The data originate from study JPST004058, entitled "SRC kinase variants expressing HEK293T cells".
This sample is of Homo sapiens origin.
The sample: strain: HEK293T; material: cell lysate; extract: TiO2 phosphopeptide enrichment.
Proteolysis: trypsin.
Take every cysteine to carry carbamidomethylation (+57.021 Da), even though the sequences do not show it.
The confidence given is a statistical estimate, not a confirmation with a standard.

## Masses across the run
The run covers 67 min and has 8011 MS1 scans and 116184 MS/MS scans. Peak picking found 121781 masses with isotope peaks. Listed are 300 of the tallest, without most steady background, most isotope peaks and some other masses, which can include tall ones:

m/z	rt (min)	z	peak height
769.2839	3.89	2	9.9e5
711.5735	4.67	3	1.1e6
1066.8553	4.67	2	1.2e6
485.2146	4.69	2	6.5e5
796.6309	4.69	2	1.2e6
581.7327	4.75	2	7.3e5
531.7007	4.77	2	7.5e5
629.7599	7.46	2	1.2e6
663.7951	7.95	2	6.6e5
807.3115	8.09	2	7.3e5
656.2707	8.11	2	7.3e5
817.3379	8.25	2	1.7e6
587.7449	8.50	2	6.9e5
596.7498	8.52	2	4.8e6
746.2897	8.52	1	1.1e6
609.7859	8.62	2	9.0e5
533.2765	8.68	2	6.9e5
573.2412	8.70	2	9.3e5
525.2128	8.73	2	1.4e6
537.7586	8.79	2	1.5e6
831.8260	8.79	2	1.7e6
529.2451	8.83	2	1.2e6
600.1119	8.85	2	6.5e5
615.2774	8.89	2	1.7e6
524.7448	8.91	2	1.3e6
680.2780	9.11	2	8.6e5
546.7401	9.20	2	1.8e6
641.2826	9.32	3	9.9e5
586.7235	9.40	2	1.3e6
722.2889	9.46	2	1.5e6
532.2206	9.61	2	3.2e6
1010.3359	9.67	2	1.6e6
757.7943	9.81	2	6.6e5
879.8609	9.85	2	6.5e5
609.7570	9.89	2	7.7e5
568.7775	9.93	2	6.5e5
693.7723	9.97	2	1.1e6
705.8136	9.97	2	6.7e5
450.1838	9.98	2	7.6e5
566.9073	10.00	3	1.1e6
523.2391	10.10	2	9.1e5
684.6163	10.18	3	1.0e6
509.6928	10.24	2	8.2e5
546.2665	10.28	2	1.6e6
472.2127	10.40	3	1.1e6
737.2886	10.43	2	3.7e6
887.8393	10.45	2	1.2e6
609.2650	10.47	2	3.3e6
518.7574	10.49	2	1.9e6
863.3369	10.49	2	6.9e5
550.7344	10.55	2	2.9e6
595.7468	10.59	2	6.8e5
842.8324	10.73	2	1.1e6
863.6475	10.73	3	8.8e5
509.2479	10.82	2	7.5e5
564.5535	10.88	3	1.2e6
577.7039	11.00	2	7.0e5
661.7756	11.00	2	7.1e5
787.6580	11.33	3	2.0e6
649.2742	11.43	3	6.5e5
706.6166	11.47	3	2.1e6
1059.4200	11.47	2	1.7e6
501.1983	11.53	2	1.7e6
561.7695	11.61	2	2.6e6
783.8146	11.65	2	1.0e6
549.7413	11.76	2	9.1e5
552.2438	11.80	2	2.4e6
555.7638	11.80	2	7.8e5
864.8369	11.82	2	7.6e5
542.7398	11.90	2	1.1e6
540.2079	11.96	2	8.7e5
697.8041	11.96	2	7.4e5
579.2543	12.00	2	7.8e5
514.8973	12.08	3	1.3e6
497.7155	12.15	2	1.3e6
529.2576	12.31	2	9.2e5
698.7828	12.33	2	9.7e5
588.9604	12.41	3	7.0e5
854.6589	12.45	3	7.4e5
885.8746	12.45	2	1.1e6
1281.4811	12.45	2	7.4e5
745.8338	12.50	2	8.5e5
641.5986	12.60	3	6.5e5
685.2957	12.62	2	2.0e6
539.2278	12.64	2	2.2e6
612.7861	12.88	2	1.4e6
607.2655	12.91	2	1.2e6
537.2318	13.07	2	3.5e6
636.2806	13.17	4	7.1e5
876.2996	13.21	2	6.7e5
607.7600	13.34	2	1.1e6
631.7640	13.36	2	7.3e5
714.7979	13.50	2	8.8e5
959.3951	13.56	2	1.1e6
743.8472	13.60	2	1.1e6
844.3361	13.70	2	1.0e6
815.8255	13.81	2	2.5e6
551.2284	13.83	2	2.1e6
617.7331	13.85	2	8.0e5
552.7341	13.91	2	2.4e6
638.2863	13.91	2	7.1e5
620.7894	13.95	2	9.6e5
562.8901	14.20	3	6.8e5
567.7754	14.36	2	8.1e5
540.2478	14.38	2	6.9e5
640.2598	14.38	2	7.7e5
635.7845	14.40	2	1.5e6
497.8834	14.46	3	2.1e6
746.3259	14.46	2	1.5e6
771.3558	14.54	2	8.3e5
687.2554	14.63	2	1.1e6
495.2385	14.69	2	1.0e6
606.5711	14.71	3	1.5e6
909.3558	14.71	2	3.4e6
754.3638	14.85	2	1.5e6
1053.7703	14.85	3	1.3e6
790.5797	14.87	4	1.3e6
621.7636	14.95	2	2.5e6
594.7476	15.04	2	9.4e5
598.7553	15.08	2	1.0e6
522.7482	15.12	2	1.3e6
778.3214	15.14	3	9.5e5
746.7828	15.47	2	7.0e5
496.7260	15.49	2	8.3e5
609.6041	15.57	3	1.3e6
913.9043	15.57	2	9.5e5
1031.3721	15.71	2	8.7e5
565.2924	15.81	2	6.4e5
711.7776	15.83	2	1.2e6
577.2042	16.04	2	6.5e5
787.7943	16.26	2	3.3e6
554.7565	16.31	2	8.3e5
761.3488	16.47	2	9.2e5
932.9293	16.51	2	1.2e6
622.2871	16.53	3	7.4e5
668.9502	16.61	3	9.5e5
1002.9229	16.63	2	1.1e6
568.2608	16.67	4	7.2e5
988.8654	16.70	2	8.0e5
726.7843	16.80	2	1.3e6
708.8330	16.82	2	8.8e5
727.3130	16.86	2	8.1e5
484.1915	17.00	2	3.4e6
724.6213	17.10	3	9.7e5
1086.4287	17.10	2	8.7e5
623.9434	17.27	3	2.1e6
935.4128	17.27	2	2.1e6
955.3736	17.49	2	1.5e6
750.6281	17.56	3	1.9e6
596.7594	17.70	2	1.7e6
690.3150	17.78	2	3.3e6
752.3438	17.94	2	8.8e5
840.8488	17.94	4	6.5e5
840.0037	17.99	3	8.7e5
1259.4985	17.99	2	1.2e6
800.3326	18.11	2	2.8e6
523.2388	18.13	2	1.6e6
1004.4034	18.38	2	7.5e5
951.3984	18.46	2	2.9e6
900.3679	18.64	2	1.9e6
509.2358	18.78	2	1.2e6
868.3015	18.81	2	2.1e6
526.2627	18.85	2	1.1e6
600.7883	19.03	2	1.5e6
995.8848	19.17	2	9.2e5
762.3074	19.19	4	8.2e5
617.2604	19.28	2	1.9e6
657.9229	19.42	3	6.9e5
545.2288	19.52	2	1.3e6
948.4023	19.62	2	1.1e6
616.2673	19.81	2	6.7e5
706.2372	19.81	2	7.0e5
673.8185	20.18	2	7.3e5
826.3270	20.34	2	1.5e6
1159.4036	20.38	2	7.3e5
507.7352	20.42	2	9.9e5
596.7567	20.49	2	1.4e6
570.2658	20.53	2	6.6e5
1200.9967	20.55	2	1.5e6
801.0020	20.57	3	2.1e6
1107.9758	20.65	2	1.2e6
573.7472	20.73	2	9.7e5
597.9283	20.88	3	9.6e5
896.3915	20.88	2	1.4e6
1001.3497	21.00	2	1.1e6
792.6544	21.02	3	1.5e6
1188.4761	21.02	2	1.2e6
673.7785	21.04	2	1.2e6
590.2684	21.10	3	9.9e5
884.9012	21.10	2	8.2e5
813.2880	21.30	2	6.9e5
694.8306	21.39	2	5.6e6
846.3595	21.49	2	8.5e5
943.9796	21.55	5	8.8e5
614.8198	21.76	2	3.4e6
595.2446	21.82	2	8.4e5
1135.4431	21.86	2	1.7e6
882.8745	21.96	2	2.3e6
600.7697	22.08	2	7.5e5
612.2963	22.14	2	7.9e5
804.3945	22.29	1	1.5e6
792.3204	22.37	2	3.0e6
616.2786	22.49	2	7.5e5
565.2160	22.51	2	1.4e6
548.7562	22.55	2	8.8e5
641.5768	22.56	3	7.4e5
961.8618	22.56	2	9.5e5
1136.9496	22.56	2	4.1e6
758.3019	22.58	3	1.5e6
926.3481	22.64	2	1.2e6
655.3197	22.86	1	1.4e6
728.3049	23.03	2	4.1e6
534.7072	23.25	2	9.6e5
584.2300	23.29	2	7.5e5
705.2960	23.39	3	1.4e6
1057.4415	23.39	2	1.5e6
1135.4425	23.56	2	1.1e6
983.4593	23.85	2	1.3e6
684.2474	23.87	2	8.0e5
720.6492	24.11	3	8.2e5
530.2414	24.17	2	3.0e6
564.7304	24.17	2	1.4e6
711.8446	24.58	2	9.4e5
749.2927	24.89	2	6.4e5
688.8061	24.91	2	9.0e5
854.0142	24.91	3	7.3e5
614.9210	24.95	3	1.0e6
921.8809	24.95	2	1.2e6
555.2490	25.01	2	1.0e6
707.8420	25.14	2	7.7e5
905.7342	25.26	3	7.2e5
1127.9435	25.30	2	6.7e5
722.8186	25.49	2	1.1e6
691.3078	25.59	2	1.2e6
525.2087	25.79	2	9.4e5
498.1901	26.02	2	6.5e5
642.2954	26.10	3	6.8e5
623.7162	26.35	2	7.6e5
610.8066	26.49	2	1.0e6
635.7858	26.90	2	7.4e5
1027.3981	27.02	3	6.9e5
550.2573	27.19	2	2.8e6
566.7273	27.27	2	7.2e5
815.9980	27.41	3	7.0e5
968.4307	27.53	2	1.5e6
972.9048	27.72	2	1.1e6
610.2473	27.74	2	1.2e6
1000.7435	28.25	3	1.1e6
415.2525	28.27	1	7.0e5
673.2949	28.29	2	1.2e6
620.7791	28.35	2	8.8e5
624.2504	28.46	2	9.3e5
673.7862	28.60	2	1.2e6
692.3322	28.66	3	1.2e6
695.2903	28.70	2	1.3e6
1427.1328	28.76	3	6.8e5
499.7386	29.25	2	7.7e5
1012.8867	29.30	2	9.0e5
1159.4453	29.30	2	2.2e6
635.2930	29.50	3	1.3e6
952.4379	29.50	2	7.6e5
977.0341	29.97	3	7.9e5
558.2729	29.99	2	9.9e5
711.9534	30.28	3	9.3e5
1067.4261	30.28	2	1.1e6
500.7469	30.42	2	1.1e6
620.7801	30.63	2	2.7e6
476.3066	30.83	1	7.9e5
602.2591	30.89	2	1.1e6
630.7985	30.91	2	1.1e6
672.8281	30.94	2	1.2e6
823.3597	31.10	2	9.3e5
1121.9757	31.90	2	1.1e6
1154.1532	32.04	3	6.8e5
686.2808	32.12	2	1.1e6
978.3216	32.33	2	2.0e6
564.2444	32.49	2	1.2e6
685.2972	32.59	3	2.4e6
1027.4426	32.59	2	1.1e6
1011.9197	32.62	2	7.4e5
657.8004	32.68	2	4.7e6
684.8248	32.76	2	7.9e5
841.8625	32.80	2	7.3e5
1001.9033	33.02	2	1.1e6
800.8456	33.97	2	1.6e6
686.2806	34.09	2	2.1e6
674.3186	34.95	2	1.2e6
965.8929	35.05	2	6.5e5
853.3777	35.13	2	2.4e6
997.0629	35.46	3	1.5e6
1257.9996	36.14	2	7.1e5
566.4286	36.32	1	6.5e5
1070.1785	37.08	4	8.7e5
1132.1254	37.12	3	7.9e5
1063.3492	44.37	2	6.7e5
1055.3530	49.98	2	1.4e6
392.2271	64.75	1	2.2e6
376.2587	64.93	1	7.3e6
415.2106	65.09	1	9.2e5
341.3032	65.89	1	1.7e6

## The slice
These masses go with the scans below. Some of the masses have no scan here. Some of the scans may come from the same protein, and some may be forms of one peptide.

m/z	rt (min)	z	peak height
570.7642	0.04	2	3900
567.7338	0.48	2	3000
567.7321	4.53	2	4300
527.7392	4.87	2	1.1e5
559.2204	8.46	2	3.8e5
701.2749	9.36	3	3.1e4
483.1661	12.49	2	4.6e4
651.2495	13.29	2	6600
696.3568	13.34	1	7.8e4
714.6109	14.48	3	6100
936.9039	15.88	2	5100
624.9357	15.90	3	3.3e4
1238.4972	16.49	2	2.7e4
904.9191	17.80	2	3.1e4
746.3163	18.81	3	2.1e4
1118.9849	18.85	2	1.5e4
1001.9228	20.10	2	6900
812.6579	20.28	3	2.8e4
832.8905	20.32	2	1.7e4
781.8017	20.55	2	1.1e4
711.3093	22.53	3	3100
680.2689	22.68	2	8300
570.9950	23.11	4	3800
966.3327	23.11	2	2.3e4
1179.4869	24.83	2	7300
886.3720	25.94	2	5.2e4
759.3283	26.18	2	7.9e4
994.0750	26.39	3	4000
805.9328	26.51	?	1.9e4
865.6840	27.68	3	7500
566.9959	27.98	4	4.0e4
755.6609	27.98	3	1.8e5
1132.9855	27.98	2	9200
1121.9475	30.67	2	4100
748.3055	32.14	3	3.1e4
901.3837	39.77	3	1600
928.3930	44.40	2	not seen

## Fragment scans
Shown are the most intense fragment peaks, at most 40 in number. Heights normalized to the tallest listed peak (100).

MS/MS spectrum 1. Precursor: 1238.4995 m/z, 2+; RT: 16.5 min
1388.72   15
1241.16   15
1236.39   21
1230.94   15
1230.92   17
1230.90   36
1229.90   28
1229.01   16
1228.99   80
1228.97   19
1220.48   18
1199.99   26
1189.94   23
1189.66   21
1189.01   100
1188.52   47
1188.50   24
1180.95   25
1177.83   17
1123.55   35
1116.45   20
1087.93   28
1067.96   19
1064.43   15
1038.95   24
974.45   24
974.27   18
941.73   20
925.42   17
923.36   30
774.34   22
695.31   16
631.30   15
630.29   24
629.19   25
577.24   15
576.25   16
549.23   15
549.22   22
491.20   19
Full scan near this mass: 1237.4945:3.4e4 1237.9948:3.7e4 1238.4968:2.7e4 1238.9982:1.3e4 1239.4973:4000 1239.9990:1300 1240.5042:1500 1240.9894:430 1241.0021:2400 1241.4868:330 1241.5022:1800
Leading candidate: GGGAGGSSVGTGGGGT(+79.97)GGVGGGAGSEDSGDR picked at isotope +2
Confidence in the match: 20%
Alternatives: GGGAGGSSVGTGGGGTGGVGGGAGSEDS(+79.97)GDR picked at isotope +2 15%; GGGAGGSSVGTGGGGTGGVGGGAGS(+79.97)EDSGDR picked at isotope +2 10%; GGGAGGSSVGT(+79.97)GGGGTGGVGGGAGSEDSGDR picked at isotope +2 5%
The site of the modification is ambiguous.
Ions assigned (top candidate): 549.23 (y5), 630.29 (b9), 1038.95 (y26-H3PO4++), 1064.43 (y12), 1087.93 (y26++), 1116.45 (y27++), 1188.50 (precursor-H3PO4++), 1189.01 (precursor-H3PO4++ iso1), 1199.99 (y30-H2O++), 1228.99 (precursor-NH3++)

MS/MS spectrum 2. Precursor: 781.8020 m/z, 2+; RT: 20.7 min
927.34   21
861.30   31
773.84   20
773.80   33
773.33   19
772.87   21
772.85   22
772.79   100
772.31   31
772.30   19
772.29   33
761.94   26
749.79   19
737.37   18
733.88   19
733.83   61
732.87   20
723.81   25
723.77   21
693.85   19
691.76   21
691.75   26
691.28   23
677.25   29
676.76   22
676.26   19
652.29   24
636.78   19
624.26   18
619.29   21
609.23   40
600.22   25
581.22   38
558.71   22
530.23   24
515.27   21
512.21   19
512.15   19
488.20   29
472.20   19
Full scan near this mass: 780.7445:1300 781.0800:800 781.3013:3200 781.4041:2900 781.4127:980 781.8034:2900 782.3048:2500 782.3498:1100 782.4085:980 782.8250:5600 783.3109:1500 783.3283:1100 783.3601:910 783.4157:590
Leading candidate: none found

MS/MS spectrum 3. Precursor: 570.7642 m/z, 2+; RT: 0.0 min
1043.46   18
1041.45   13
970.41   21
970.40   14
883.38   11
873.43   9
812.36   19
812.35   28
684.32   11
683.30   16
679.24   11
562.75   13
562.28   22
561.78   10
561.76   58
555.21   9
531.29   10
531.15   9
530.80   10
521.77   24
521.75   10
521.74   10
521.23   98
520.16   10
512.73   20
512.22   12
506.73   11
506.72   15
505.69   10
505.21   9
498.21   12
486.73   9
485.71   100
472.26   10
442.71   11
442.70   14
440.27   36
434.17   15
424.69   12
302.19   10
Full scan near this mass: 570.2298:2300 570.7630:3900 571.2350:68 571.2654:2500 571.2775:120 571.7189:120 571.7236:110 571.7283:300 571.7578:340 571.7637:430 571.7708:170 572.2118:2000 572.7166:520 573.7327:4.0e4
Leading candidate: VASAEY(+79.97)HRK
Confidence in the match: 99%
Ions assigned: 440.27 (y3), 485.71 (y7++), 512.22 (y8-H2O++), 521.23 (y8++), 521.77 (precursor-H3PO4++), 531.15 (int SAEY(+79.97)), 561.76 (precursor-H2O++), 683.30 (y4), 812.35 (y5), 883.38 (y6), 970.41 (y7), 1041.45 (y8)

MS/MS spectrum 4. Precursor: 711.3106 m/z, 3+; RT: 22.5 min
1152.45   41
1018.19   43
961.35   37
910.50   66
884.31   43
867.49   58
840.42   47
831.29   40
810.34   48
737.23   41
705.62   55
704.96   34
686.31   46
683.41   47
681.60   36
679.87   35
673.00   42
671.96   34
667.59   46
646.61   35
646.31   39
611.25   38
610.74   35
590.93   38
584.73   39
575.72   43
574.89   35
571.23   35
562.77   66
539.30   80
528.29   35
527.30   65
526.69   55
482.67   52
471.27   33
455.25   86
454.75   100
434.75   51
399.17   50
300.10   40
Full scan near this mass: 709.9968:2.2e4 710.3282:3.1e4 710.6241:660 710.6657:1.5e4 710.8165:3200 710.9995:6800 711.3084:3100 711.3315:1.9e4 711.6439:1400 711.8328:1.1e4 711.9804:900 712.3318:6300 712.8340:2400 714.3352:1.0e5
Leading candidate: KVSSS(+79.97)S(+79.97)PQSGCPSPTIPAGK
Confidence in the match: 15%
Alternatives: KVSSSS(+79.97)PQS(+79.97)GCPSPTIPAGK 10%; KVSS(+79.97)SS(+79.97)PQSGCPSPTIPAGK 10%; KVS(+79.97)SSS(+79.97)PQSGCPSPTIPAGK 10%
The site of the modification is ambiguous.
Ions assigned (top candidate): 683.41 (y7), 705.62 (precursor-NH3+++), 867.49 (y9), 961.35 (b8)

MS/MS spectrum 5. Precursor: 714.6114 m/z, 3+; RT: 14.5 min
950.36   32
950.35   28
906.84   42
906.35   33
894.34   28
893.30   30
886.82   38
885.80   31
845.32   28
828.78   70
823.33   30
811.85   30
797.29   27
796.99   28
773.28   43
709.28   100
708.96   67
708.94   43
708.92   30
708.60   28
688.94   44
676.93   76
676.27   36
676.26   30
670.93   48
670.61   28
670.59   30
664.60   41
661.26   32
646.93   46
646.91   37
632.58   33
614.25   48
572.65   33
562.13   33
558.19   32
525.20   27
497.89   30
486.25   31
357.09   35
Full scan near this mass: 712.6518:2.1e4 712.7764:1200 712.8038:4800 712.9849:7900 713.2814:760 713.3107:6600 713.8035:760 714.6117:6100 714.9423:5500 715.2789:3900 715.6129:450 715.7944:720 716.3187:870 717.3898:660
Leading candidate: DKLESEM(+15.99)EDAY(+79.97)HEHQAN
Confidence in the match: 50%
Ions assigned: 486.25 (b4), 525.20 (y8++), 676.27 (y16+++), 708.60 (precursor-H2O+++), 708.94 (precursor-NH3+++), 709.28 (precursor-NH3+++ iso1), 828.78 (y13++), 893.30 (y14++)

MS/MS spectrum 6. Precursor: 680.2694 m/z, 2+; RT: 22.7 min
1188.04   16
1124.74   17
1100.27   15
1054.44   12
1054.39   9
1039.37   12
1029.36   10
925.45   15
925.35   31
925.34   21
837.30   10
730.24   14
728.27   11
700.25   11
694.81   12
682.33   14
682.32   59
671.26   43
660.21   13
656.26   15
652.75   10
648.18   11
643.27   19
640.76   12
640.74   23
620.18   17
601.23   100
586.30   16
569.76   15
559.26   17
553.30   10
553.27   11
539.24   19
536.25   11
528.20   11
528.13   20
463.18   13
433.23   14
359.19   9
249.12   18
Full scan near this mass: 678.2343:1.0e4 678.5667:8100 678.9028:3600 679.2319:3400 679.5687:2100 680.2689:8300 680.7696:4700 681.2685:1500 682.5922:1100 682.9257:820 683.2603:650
Leading candidate: GTFEY(+79.97)EYSQR
Confidence in the match: 99%
Ions assigned: 463.18 (y6++), 536.25 (y4-NH3), 553.27 (y4), 601.23 (y8++), 660.21 (b5-H2O), 671.26 (precursor-H2O++), 682.32 (y5), 925.35 (y6), 1054.39 (y7)

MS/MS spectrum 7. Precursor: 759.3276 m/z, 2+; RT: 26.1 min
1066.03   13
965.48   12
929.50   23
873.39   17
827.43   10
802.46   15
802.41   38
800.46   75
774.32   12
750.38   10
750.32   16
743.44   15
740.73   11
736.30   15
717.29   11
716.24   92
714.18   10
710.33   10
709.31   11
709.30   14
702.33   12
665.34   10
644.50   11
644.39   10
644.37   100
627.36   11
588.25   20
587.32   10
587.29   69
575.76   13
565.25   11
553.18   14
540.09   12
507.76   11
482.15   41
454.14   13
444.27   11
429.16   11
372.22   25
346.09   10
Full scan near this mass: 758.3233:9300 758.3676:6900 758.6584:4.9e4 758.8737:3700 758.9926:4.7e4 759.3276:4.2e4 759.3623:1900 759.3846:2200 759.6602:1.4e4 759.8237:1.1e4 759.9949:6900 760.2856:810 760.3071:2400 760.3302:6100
Leading candidate: TY(+79.97)HAYPDFAPQK
Confidence in the match: 85%
Ions assigned: 372.22 (y3), 454.14 (a3), 482.15 (b3), 553.18 (b4), 587.29 (y10++), 710.33 (precursor-H3PO4++), 716.24 (b5), 750.32 (precursor-H2O++), 802.41 (y7), 965.48 (y8)

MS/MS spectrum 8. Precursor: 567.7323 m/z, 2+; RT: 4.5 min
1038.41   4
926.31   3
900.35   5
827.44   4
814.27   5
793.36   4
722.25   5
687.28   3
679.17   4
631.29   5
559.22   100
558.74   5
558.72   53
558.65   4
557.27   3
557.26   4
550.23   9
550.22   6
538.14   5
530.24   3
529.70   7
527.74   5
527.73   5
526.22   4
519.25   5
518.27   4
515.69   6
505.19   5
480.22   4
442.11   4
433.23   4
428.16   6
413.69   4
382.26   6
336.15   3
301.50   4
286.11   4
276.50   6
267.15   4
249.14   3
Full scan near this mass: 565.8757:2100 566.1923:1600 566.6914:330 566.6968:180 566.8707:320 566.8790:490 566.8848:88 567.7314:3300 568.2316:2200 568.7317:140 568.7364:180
Leading candidate: QREESYS(+79.97)R
Confidence in the match: 30%
Alternatives: QREESY(+79.97)SR 20%; QREES(+79.97)YSR 10%
The site of the modification is ambiguous.
Ions assigned (top candidate): 267.15 (b2-H2O), 526.22 (b4-NH3), 558.72 (precursor-H2O++), 559.22 (precursor-NH3++), 793.36 (b6)

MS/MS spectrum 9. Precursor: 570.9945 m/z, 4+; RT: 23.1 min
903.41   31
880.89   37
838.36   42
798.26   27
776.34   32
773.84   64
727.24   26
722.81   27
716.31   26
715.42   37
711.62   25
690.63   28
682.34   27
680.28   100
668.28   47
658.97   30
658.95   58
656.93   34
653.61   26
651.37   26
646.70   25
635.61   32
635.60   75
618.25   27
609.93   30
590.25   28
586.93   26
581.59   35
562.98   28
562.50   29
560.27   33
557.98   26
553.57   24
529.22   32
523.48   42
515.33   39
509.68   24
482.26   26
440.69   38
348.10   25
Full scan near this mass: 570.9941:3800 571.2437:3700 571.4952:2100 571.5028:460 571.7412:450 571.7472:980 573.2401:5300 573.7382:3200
Leading candidate: LESEM(+15.99)EDAY(+79.97)HEHQANLLR
Confidence in the match: 60%
Ions assigned: 515.33 (y4), 680.28 (y16+++), 773.84 (y12++), 838.36 (y13++)

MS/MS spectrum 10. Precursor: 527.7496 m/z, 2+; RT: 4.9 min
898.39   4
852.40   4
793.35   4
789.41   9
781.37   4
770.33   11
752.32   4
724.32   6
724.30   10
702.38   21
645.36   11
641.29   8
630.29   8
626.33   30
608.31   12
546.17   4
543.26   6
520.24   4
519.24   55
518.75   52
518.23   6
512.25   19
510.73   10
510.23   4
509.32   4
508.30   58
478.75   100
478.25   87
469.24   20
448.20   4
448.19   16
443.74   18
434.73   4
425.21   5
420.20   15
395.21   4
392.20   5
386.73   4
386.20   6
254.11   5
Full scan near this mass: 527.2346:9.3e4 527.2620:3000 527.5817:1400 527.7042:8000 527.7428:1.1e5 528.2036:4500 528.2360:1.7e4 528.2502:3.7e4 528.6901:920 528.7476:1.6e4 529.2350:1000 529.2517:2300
Leading candidate: QREESYSR
Confidence in the match: 99%
Ions assigned: 425.21 (y3), 512.25 (y4), 518.75 (precursor-H2O++), 519.24 (precursor-NH3++), 543.26 (b4), 630.29 (b5), 641.29 (y5), 752.32 (y6-H2O), 770.33 (y6), 793.35 (b6)

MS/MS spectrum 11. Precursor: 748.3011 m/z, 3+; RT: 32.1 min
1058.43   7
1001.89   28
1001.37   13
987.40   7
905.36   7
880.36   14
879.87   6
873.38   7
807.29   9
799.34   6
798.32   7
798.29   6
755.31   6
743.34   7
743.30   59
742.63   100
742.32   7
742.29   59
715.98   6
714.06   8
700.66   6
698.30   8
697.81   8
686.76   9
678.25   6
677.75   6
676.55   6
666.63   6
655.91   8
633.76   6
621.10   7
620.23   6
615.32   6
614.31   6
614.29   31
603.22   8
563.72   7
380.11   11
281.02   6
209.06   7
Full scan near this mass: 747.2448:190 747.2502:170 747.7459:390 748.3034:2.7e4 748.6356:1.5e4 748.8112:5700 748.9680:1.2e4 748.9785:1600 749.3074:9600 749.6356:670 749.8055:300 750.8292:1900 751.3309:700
Leading candidate: QIY(+79.97)YSDKYDDEEFEYR
Confidence in the match: 65%
Alternatives: QIYY(+79.97)SDKYDDEEFEYR 20%
The site of the modification is ambiguous.
Ions assigned (top candidate): 614.29 (y4), 620.23 (b9-NH3++), 677.75 (b10-NH3++), 678.25 (b10-NH3++ iso1), 742.29 (precursor-H2O+++), 742.63 (precursor-NH3+++), 743.34 (y5), 798.32 (y12++), 879.87 (y13++), 987.40 (y7), 1001.37 (y14++)

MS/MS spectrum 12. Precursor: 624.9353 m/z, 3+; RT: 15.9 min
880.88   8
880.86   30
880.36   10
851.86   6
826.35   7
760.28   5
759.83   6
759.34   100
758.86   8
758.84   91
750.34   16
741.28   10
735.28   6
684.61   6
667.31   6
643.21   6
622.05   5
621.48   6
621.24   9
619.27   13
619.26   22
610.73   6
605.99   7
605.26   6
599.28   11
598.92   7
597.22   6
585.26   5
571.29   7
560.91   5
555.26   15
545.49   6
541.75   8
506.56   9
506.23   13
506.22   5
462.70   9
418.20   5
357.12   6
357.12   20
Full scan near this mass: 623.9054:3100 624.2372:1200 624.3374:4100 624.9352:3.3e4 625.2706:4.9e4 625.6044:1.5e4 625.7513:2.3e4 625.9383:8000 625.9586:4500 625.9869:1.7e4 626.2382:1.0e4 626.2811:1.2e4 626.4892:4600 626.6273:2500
Leading candidate: IY(+79.97)PSREEYEAHQDR
Confidence in the match: 90%
Ions assigned: 357.12 (b2), 418.20 (y3), 506.23 (y12+++), 555.26 (y4), 599.28 (int PSREE), 619.26 (precursor-NH3+++), 750.34 (y12-NH3++), 758.84 (y12++), 759.34 (y12++ iso1), 826.35 (b6), 880.36 (y13++)

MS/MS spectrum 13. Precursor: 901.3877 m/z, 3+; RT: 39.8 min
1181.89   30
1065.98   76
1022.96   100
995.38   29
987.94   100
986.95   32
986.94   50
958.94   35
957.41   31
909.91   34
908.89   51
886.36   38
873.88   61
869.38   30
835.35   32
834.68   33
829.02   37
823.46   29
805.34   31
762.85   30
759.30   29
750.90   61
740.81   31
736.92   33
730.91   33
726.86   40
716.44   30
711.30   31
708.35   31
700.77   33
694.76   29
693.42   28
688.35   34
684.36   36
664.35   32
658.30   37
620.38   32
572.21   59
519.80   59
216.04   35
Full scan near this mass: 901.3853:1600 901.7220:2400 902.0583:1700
Leading candidate: SLY(+79.97)QSAGVAPESFEY(+79.97)IEAHGTGTK
Confidence in the match: 60%
Ions assigned: 216.04 (immonium Y(ph)), 572.21 (b4), 834.68 (y22+++), 886.36 (b8), 908.89 (y16++), 957.41 (b9), 986.94 (y18++), 1065.98 (y20++)

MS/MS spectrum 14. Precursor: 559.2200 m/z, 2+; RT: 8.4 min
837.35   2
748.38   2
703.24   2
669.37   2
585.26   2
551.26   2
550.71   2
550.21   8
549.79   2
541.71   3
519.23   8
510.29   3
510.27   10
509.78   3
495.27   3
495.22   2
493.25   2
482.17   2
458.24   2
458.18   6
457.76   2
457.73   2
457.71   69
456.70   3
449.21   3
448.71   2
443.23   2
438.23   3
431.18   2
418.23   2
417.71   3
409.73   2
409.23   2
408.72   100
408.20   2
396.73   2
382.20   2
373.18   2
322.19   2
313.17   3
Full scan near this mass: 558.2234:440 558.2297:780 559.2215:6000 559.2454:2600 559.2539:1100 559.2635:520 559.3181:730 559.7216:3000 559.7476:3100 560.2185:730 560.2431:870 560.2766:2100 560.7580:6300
Leading candidate: (-17.03)-QREESY(+79.97)SR
Confidence in the match: 40%
Alternatives: (-17.03)-QREESYS(+79.97)R 10%; (-17.03)-QREES(+79.97)YSR 10%
The site of the modification is ambiguous.
Ions assigned (top candidate): 550.21 (precursor-H2O++), 550.71 (precursor-NH3++), 703.24 (y5-H2O)

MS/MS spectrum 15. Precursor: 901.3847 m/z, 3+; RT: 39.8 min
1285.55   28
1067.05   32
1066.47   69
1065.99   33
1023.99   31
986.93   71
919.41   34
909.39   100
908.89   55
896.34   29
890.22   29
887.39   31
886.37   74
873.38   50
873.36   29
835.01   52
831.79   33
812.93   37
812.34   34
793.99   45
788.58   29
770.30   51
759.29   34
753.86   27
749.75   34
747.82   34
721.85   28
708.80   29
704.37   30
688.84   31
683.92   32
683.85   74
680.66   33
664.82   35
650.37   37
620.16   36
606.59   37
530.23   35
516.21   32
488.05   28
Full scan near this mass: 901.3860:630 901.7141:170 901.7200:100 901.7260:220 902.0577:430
Leading candidate: SLY(+79.97)QSAGVAPESFEY(+79.97)IEAHGTGTK
Confidence in the match: 50%
Alternatives: S(+79.97)LYQSAGVAPESFEY(+79.97)IEAHGTGTK 5%
The site of the modification is ambiguous.
Ions assigned (top candidate): 873.38 (y15++), 886.37 (b8), 908.89 (y16++), 909.39 (y16++ iso1), 986.93 (y18++), 1065.99 (y20++), 1285.55 (y11)

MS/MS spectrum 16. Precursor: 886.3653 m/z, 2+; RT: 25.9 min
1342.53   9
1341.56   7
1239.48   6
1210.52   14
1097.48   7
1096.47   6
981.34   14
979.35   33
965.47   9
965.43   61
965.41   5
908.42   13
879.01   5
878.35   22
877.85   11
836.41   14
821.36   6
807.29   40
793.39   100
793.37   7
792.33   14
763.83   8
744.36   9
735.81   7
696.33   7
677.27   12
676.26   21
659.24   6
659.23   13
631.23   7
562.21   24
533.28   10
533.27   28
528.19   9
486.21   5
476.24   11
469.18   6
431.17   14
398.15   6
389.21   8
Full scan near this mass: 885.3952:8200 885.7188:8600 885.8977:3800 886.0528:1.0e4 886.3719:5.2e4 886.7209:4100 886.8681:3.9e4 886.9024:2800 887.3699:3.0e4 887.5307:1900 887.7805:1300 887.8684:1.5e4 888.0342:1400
Leading candidate: MGGGGAMNMGDPYGSGGQK
Confidence in the match: 99%
Ions assigned: 389.21 (y4), 431.17 (b6), 476.24 (y5), 533.27 (y6), 562.21 (b7), 659.23 (b8-NH3), 676.26 (b8), 696.33 (y7), 763.83 (y16++), 792.33 (y17++), 793.39 (y8), 807.29 (b9), 877.85 (precursor-NH3++), 878.35 (precursor-NH3++ iso1), 908.42 (y9), 965.43 (y10), 979.35 (b11), 1096.47 (y11), 1097.48 (y11 iso1), 1210.52 (y12), 1239.48 (b13), 1341.56 (y13)

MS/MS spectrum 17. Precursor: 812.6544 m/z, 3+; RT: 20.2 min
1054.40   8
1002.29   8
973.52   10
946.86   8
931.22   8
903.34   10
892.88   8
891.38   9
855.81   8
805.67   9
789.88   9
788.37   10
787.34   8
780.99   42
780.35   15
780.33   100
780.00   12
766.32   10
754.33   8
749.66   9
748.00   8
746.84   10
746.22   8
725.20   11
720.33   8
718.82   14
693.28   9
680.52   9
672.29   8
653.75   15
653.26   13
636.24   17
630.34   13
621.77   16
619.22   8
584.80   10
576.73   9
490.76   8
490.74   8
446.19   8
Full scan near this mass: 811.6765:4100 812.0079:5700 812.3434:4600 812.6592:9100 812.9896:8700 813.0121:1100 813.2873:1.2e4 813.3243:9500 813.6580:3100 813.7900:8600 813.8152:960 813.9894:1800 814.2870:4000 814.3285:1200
Leading candidate: RGDSQECS(+79.97)PRSCPELTS(+79.97)GPR
Confidence in the match: 35%
Alternatives: RGDSQECS(+79.97)PRSCPELT(+79.97)SGPR 15%
The site of the modification is ambiguous.
Ions assigned (top candidate): 621.77 (b11-H3PO4++), 718.82 (y12++), 780.00 (precursor-H3PO4+++), 946.86 (y15++), 1054.40 (b17++)

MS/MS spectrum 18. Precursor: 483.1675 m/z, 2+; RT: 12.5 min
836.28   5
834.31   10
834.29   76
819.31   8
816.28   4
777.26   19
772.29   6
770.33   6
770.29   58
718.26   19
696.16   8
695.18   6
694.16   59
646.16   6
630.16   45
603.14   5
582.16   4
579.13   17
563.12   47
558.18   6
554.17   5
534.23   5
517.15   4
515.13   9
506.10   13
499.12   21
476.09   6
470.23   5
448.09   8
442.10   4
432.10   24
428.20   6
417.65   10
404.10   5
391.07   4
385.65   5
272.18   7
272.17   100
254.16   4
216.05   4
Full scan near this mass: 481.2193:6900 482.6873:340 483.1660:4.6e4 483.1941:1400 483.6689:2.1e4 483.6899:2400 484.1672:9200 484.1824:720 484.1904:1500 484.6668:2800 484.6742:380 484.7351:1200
Leading candidate: MGY(+79.97)M(+15.99)DPR
Confidence in the match: 99%
Ions assigned: 272.17 (y2), 391.07 (int Y(+79.97)M(+15.99)), 404.10 (a3), 417.65 (y6++), 432.10 (b3), 448.09 (int GY(+79.97)M(+15.99)), 470.23 (y4-CH4SO), 506.10 (int Y(+79.97)M(+15.99)D), 515.13 (b4-CH4SO), 534.23 (y4), 563.12 (int GY(+79.97)M(+15.99)D), 579.13 (b4), 630.16 (b5-CH4SO), 694.16 (b5), 770.29 (y6-CH4SO), 777.26 (y5), 816.28 (y6-H2O), 834.29 (y6)

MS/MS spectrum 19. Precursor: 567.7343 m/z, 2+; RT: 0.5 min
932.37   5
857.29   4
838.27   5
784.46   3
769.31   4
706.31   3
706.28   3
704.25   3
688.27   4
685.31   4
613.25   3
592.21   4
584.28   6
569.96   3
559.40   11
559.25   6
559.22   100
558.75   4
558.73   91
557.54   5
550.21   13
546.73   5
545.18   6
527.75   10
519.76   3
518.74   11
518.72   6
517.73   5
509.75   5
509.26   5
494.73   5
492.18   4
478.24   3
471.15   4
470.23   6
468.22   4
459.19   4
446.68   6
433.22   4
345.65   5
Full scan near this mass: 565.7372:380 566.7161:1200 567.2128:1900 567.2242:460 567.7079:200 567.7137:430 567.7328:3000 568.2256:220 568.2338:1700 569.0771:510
Leading candidate: QREESY(+79.97)SR
Confidence in the match: 35%
Alternatives: QREESYS(+79.97)R 15%; QREES(+79.97)YSR 5%
The site of the modification is ambiguous.
Ions assigned (top candidate): 518.74 (precursor-H3PO4++), 558.73 (precursor-H2O++), 559.22 (precursor-NH3++), 592.21 (y4), 613.25 (b5-NH3)

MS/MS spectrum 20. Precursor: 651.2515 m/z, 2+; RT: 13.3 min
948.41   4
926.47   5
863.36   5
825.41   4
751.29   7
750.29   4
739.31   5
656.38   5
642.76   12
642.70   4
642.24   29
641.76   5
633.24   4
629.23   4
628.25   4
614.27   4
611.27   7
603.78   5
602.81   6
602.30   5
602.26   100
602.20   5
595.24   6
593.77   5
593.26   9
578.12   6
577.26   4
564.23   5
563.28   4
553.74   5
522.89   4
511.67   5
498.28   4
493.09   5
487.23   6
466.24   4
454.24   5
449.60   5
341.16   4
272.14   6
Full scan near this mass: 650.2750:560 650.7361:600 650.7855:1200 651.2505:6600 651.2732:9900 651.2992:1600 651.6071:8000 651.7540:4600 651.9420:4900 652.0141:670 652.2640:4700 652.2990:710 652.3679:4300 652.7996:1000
Leading candidate: RDS(+79.97)LGTY(+79.97)SSR
Confidence in the match: 80%
Ions assigned: 272.14 (b2), 341.16 (b3-H3PO4), 454.24 (b4-H3PO4), 511.67 (b8-H2O++), 602.26 (precursor-H3PO4++), 642.24 (precursor-H2O++), 750.29 (y6), 863.36 (y7)

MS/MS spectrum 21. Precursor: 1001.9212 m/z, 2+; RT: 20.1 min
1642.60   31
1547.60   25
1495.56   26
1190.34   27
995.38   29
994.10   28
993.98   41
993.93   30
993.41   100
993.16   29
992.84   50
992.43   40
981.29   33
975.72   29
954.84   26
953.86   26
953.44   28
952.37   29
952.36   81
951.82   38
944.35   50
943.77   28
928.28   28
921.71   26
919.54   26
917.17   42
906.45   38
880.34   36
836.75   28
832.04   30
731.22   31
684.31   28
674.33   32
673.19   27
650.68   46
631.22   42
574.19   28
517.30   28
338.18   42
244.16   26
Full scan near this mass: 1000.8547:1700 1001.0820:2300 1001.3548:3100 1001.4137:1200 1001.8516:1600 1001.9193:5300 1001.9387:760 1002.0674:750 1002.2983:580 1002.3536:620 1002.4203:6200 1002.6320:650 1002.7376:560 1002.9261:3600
Leading candidate: QEEEDRDS(+79.97)PGPQVPDPK
Confidence in the match: 60%
Ions assigned: 244.16 (y2), 631.22 (b5), 880.34 (b15++), 993.41 (precursor-NH3++), 1547.60 (b13)

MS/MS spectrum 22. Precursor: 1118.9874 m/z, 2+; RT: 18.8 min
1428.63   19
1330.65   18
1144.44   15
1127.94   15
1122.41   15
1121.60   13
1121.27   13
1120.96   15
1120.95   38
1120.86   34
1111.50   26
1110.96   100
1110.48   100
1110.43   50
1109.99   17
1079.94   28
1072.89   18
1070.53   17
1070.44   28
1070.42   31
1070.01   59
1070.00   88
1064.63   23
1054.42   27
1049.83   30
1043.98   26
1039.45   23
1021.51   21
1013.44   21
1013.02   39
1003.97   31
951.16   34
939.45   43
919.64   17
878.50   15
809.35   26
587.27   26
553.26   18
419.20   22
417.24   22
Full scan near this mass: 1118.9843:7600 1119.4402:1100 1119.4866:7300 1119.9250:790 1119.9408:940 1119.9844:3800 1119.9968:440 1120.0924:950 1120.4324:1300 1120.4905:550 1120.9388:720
Leading candidate: TEEARPSPAPGPGT(+79.97)PTGT(+79.97)PTR
Confidence in the match: 35%
Alternatives: TEEARPSPAPGPGT(+79.97)PTGTPT(+79.97)R 10%; TEEARPSPAPGPGT(+79.97)PT(+79.97)GTPTR 10%
The site of the modification is ambiguous.
Ions assigned (top candidate): 587.27 (b5), 809.35 (y7), 939.45 (b9), 1070.00 (precursor-H3PO4++), 1109.99 (precursor-H2O++), 1110.48 (precursor-NH3++), 1144.44 (y10), 1330.65 (b14-H3PO4), 1428.63 (b14)

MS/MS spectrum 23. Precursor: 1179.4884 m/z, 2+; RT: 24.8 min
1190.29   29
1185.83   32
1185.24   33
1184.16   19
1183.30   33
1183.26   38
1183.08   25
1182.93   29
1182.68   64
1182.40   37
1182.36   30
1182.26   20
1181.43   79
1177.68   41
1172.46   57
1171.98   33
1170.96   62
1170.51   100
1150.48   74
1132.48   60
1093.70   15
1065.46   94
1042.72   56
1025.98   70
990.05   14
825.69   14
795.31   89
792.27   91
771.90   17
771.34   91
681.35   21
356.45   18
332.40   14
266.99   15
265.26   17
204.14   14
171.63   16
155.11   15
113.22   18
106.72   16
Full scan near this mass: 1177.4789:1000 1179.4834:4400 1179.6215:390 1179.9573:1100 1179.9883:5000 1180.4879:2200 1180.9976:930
Leading candidate: DDIIENAPTTHTEEY(+79.97)SGEEK
Confidence in the match: 55%
Ions assigned: 771.34 (b7), 792.27 (y6), 1170.96 (precursor-NH3++)

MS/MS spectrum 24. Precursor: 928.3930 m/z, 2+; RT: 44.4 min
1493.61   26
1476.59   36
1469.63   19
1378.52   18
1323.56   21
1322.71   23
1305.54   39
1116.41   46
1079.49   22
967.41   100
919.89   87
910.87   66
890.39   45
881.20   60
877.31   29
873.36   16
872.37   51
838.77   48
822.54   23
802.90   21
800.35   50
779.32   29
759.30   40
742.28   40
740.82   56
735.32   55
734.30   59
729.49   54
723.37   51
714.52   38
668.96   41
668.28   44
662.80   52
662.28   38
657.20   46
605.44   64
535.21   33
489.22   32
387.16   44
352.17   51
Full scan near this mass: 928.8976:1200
Leading candidate: EQEFQDIY(+79.97)NFVESK
Confidence in the match: 90%
Ions assigned: 662.28 (b5), 723.37 (y6), 735.32 (y11++), 759.30 (b6-H2O), 872.37 (b7-H2O), 873.36 (b7-NH3), 890.39 (b7), 919.89 (precursor-NH3++), 1079.49 (y8), 1116.41 (b8-NH3), 1305.54 (y10-NH3), 1469.63 (y11), 1476.59 (b11-NH3), 1493.61 (b11)

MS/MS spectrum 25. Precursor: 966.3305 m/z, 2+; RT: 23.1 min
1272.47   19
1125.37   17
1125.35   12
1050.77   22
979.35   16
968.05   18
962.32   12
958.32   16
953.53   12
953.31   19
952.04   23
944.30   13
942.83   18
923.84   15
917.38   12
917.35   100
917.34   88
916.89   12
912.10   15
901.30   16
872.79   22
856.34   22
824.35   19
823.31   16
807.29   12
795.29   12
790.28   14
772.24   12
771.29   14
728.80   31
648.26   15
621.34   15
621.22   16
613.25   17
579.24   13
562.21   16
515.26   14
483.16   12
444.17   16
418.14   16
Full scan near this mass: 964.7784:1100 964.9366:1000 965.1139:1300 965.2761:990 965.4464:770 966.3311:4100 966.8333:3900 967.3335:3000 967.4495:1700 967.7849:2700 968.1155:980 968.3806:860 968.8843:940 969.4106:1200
Compared with scan 16, this peptide measures about 159.93 Da heavier. Recurring here: that scan's b7, b9 and b11. Moved by the same mass: scan 16's y8 to 953.31, y10 to 1125.37.
Leading candidate: MGGGGAMNMGDPY(+79.97)GS(+79.97)GGQK
Confidence in the match: 90%
Ions assigned: 418.14 (int NMGD), 515.26 (y6-H3PO4), 562.21 (b7), 807.29 (b9), 823.31 (y17-H3PO4++), 917.34 (precursor-H3PO4++), 953.31 (y8), 962.32 (b11-NH3), 979.35 (b11), 1125.37 (y10), 1272.47 (y12-H3PO4)

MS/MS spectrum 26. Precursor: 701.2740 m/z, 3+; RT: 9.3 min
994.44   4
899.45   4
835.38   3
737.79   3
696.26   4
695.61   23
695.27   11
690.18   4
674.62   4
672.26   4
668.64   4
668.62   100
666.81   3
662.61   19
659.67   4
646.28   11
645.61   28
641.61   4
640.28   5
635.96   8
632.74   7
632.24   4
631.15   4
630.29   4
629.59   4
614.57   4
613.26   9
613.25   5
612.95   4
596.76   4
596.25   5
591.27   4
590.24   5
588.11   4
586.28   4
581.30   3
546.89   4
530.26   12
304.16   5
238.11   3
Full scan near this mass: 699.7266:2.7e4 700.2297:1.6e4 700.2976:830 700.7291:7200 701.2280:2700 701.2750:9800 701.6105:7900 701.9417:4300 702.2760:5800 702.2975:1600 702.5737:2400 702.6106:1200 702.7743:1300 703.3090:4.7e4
Leading candidate: S(+79.97)PAECREEHSKT(+79.97)PEER
Confidence in the match: 55%
Alternatives: S(+79.97)PAECREEHS(+79.97)KTPEER 25%; SPAECREEHS(+79.97)KT(+79.97)PEER 10%
The site of the modification is ambiguous.
Ions assigned (top candidate): 304.16 (y2), 530.26 (y4), 596.76 (y9++), 613.26 (y14+++), 645.61 (y15+++), 668.62 (precursor-H3PO4+++), 695.27 (precursor-H2O+++), 695.61 (precursor-NH3+++), 696.26 (b11++), 737.79 (b12-H3PO4++)

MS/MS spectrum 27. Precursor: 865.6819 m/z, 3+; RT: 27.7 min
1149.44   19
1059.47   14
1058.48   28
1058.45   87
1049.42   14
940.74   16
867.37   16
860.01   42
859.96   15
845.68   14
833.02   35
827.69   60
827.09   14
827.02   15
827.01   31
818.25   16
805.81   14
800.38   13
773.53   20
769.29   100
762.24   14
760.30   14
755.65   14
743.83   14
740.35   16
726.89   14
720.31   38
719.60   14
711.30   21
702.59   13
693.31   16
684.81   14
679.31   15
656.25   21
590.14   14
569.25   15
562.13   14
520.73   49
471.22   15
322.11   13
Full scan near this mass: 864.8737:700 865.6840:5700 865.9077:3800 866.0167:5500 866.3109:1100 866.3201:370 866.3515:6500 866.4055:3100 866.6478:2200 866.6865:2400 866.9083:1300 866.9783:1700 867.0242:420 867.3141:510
Leading candidate: HTGMASIDSSAPETTSDS(+79.97)S(+79.97)PTLSR
Confidence in the match: 20%
Alternatives: HTGMASIDSSAPETTSDSS(+79.97)PTLS(+79.97)R 10%; HTGMASIDSSAPETTS(+79.97)DSS(+79.97)PTLSR 5%; HTGMASIDSSAPETTSDSS(+79.97)PT(+79.97)LSR 5%
The site of the modification is ambiguous.
Ions assigned (top candidate): 520.73 (b11-H2O++), 569.25 (b12-H2O++), 656.25 (y11++), 693.31 (b14++), 720.31 (y13-H3PO4++), 743.83 (b15++), 769.29 (y13++), 833.02 (precursor-H3PO4+++), 860.01 (precursor-NH3+++), 1049.42 (y19++), 1058.45 (b11)

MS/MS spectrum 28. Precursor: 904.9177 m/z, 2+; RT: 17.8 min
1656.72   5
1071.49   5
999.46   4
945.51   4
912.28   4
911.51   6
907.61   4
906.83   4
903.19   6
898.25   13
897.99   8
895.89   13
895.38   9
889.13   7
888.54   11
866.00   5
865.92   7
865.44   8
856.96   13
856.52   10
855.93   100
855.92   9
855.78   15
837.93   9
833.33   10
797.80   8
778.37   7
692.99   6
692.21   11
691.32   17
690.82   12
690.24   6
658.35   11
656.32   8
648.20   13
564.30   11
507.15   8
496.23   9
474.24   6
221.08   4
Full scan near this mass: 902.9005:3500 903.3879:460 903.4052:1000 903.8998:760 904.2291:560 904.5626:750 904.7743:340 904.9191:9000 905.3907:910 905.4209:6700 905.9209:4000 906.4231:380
Leading candidate: LNSEAS(+79.97)PSREAINGQR
Confidence in the match: 40%
Alternatives: LNS(+79.97)EASPSREAINGQR 15%
The site of the modification is ambiguous.
Ions assigned (top candidate): 474.24 (y4), 564.30 (y10++), 658.35 (y6), 855.93 (precursor-H3PO4++)

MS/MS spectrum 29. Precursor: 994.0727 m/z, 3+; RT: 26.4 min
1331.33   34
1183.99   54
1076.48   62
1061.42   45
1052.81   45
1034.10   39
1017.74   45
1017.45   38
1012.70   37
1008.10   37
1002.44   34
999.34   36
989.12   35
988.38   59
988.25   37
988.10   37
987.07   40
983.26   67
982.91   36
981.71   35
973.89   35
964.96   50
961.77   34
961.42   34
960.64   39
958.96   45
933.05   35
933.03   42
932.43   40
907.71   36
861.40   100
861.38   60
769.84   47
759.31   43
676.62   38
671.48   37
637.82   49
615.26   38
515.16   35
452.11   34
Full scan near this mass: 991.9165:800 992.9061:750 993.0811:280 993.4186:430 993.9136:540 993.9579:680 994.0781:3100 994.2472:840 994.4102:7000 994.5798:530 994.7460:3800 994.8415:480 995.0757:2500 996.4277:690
Leading candidate: ALEEGDGSVSGS(+79.97)S(+79.97)PRSDISQPASQDGMR
Confidence in the match: 10%
Alternatives: ALEEGDGSVSGSS(+79.97)PRS(+79.97)DISQPASQDGMR 5%; ALEEGDGSVS(+79.97)GSS(+79.97)PRSDISQPASQDGMR 5%; ALEEGDGSVSGS(+79.97)SPRS(+79.97)DISQPASQDGMR 5%
The site of the modification is ambiguous.
Ions assigned (top candidate): 615.26 (b6), 759.31 (b8), 861.38 (y8), 961.42 (precursor-H3PO4+++), 988.38 (precursor-NH3+++), 1002.44 (b11), 1076.48 (y10)

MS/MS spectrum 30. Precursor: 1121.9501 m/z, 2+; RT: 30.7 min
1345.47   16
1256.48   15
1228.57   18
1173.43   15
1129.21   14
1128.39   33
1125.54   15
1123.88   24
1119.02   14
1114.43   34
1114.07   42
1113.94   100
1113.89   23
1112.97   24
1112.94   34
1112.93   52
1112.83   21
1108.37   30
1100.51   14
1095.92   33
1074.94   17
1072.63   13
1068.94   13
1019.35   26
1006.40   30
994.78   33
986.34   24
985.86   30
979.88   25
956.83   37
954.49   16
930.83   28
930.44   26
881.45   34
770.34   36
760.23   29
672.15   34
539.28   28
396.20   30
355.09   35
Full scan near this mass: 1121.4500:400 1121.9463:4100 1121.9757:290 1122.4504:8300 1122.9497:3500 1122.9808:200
Leading candidate: QIYYSDKY(+79.97)DDEEFEYR
Confidence in the match: 50%
Alternatives: QIYYSDKYDDEEFEY(+79.97)R 5%
The site of the modification is ambiguous.
Ions assigned (top candidate): 770.34 (b6), 1112.94 (precursor-H2O++), 1256.48 (b9), 1345.47 (y9)

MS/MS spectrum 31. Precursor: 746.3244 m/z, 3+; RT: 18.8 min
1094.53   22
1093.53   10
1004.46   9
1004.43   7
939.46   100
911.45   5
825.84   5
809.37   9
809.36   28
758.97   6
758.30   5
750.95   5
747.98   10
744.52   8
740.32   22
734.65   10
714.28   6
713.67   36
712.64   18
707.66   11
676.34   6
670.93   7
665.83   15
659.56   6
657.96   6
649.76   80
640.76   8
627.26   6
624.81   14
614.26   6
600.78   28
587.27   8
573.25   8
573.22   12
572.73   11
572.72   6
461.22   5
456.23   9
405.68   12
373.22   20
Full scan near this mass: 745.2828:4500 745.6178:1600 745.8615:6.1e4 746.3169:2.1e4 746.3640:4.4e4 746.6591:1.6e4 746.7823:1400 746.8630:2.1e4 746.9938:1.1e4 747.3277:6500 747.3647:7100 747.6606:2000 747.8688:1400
Leading candidate: TEEARPSPAPGPGT(+79.97)PTGT(+79.97)PTR
Confidence in the match: 80%
Alternatives: TEEARPSPAPGPGT(+79.97)PT(+79.97)GTPTR 10%
The site of the modification is ambiguous.
Ions assigned (top candidate): 373.22 (y3), 461.22 (b9-H2O++), 572.73 (y10++), 587.27 (b5), 600.78 (y12-H3PO4++), 640.76 (y12-H2O++), 649.76 (y12++), 665.83 (b14-H3PO4++), 713.67 (precursor-H3PO4+++), 740.32 (precursor-H2O+++), 809.36 (y7), 825.84 (y16++), 939.46 (b9), 1093.53 (b11)

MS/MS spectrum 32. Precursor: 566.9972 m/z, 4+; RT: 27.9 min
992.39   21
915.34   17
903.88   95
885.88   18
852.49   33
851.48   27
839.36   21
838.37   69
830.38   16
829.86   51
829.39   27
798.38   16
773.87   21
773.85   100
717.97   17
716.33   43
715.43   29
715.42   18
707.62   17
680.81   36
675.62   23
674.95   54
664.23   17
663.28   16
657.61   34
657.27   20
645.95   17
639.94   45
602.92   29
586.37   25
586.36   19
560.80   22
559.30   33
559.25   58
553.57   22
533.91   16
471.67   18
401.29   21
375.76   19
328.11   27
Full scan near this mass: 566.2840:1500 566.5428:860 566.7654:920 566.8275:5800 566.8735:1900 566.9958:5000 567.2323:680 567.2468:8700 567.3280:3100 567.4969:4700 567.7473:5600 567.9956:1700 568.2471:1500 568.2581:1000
Leading candidate: LESEMEDAY(+79.97)HEHQANLLR
Confidence in the match: 99%
Ions assigned: 401.29 (y3), 559.25 (y13+++), 559.30 (y9++), 586.36 (y5), 602.92 (y14+++), 645.95 (y15+++), 674.95 (y16+++), 680.81 (y10++), 716.33 (y11++), 717.97 (y17+++), 773.85 (y12++), 829.86 (y13-NH3++), 838.37 (y13++), 851.48 (y7), 903.88 (y14++)

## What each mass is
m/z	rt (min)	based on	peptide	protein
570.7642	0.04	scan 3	VASAEY(+79.97)HRK	MORF4L2
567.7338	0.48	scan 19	QREESY(+79.97)SR (only a guess)	SFPQ, if the peptide is right
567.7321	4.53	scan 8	QREESYS(+79.97)R (only a guess)	SFPQ, if the peptide is right
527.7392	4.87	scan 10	QREESYSR	SFPQ
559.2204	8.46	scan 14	(-17.03)-QREESY(+79.97)SR (only a guess)	SFPQ, if the peptide is right
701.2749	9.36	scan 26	S(+79.97)PAECREEHSKT(+79.97)PEER (site uncertain)	TNKS1BP1
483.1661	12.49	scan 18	MGY(+79.97)M(+15.99)DPR	SFPQ
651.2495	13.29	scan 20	RDS(+79.97)LGTY(+79.97)SSR (uncertain)	TNKS1BP1, if the peptide is right
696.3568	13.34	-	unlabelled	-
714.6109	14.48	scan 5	DKLESEM(+15.99)EDAY(+79.97)HEHQAN (uncertain)	SFPQ, if the peptide is right
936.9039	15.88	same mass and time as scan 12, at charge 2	IY(+79.97)PSREEYEAHQDR	RING1
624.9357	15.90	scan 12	IY(+79.97)PSREEYEAHQDR	RING1
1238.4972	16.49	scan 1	GGGAGGSSVGTGGGGT(+79.97)GGVGGGAGSEDSGDR picked at isotope +2 (only a guess)	RING1, if the peptide is right
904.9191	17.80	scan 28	LNSEAS(+79.97)PSREAINGQR (only a guess)	CHAF1A, if the peptide is right
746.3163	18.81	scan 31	TEEARPSPAPGPGT(+79.97)PTGT(+79.97)PTR (site uncertain)	TBC1D10B
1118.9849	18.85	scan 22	TEEARPSPAPGPGT(+79.97)PTGT(+79.97)PTR (only a guess)	TBC1D10B, if the peptide is right
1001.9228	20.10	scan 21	QEEEDRDS(+79.97)PGPQVPDPK (uncertain)	PHLDB3, if the peptide is right
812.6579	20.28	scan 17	RGDSQECS(+79.97)PRSCPELTS(+79.97)GPR (only a guess)	CHAF1A, if the peptide is right
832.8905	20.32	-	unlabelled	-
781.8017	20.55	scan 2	unlabelled	-
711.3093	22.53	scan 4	KVSSS(+79.97)S(+79.97)PQSGCPSPTIPAGK (only a guess)	ASXL2, if the peptide is right
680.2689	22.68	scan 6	GTFEY(+79.97)EYSQR	SFPQ
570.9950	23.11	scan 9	LESEM(+15.99)EDAY(+79.97)HEHQANLLR (uncertain)	SFPQ, if the peptide is right
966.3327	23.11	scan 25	MGGGGAMNMGDPY(+79.97)GS(+79.97)GGQK	SFPQ
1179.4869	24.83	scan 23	DDIIENAPTTHTEEY(+79.97)SGEEK (uncertain)	PRMT5, if the peptide is right
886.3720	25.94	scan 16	MGGGGAMNMGDPYGSGGQK	SFPQ
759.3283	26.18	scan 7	TY(+79.97)HAYPDFAPQK	ZHX2
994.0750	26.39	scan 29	ALEEGDGSVSGS(+79.97)S(+79.97)PRSDISQPASQDGMR (only a guess)	FNBP4, if the peptide is right
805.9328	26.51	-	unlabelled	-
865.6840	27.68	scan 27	HTGMASIDSSAPETTSDS(+79.97)S(+79.97)PTLSR (only a guess)	ZSWIM8, if the peptide is right
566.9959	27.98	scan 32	LESEMEDAY(+79.97)HEHQANLLR	SFPQ
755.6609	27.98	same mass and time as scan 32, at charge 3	LESEMEDAY(+79.97)HEHQANLLR	SFPQ
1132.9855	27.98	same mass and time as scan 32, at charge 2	LESEMEDAY(+79.97)HEHQANLLR	SFPQ
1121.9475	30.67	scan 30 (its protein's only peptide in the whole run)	QIYYSDKY(+79.97)DDEEFEYR (only a guess)	CKS1B, if the peptide is right (rests on one peptide)
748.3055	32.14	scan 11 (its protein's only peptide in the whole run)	QIY(+79.97)YSDKYDDEEFEYR (site uncertain)	CKS1B (rests on one peptide)
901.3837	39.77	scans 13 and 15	SLY(+79.97)QSAGVAPESFEY(+79.97)IEAHGTGTK (uncertain)	FASN, if the peptide is right
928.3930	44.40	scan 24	EQEFQDIY(+79.97)NFVESK	ORC1

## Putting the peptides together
- Scans 6, 10, 16, 18, 25 and 32: 5 peptides of Splicing factor, proline- and glutamine-rich (SFPQ, P23246). These scans cover residues 484-493, 519-536, 592-606 and 612-630 of its 707 residues. Scans 5, 8, 9, 14 and 19 may belong here too.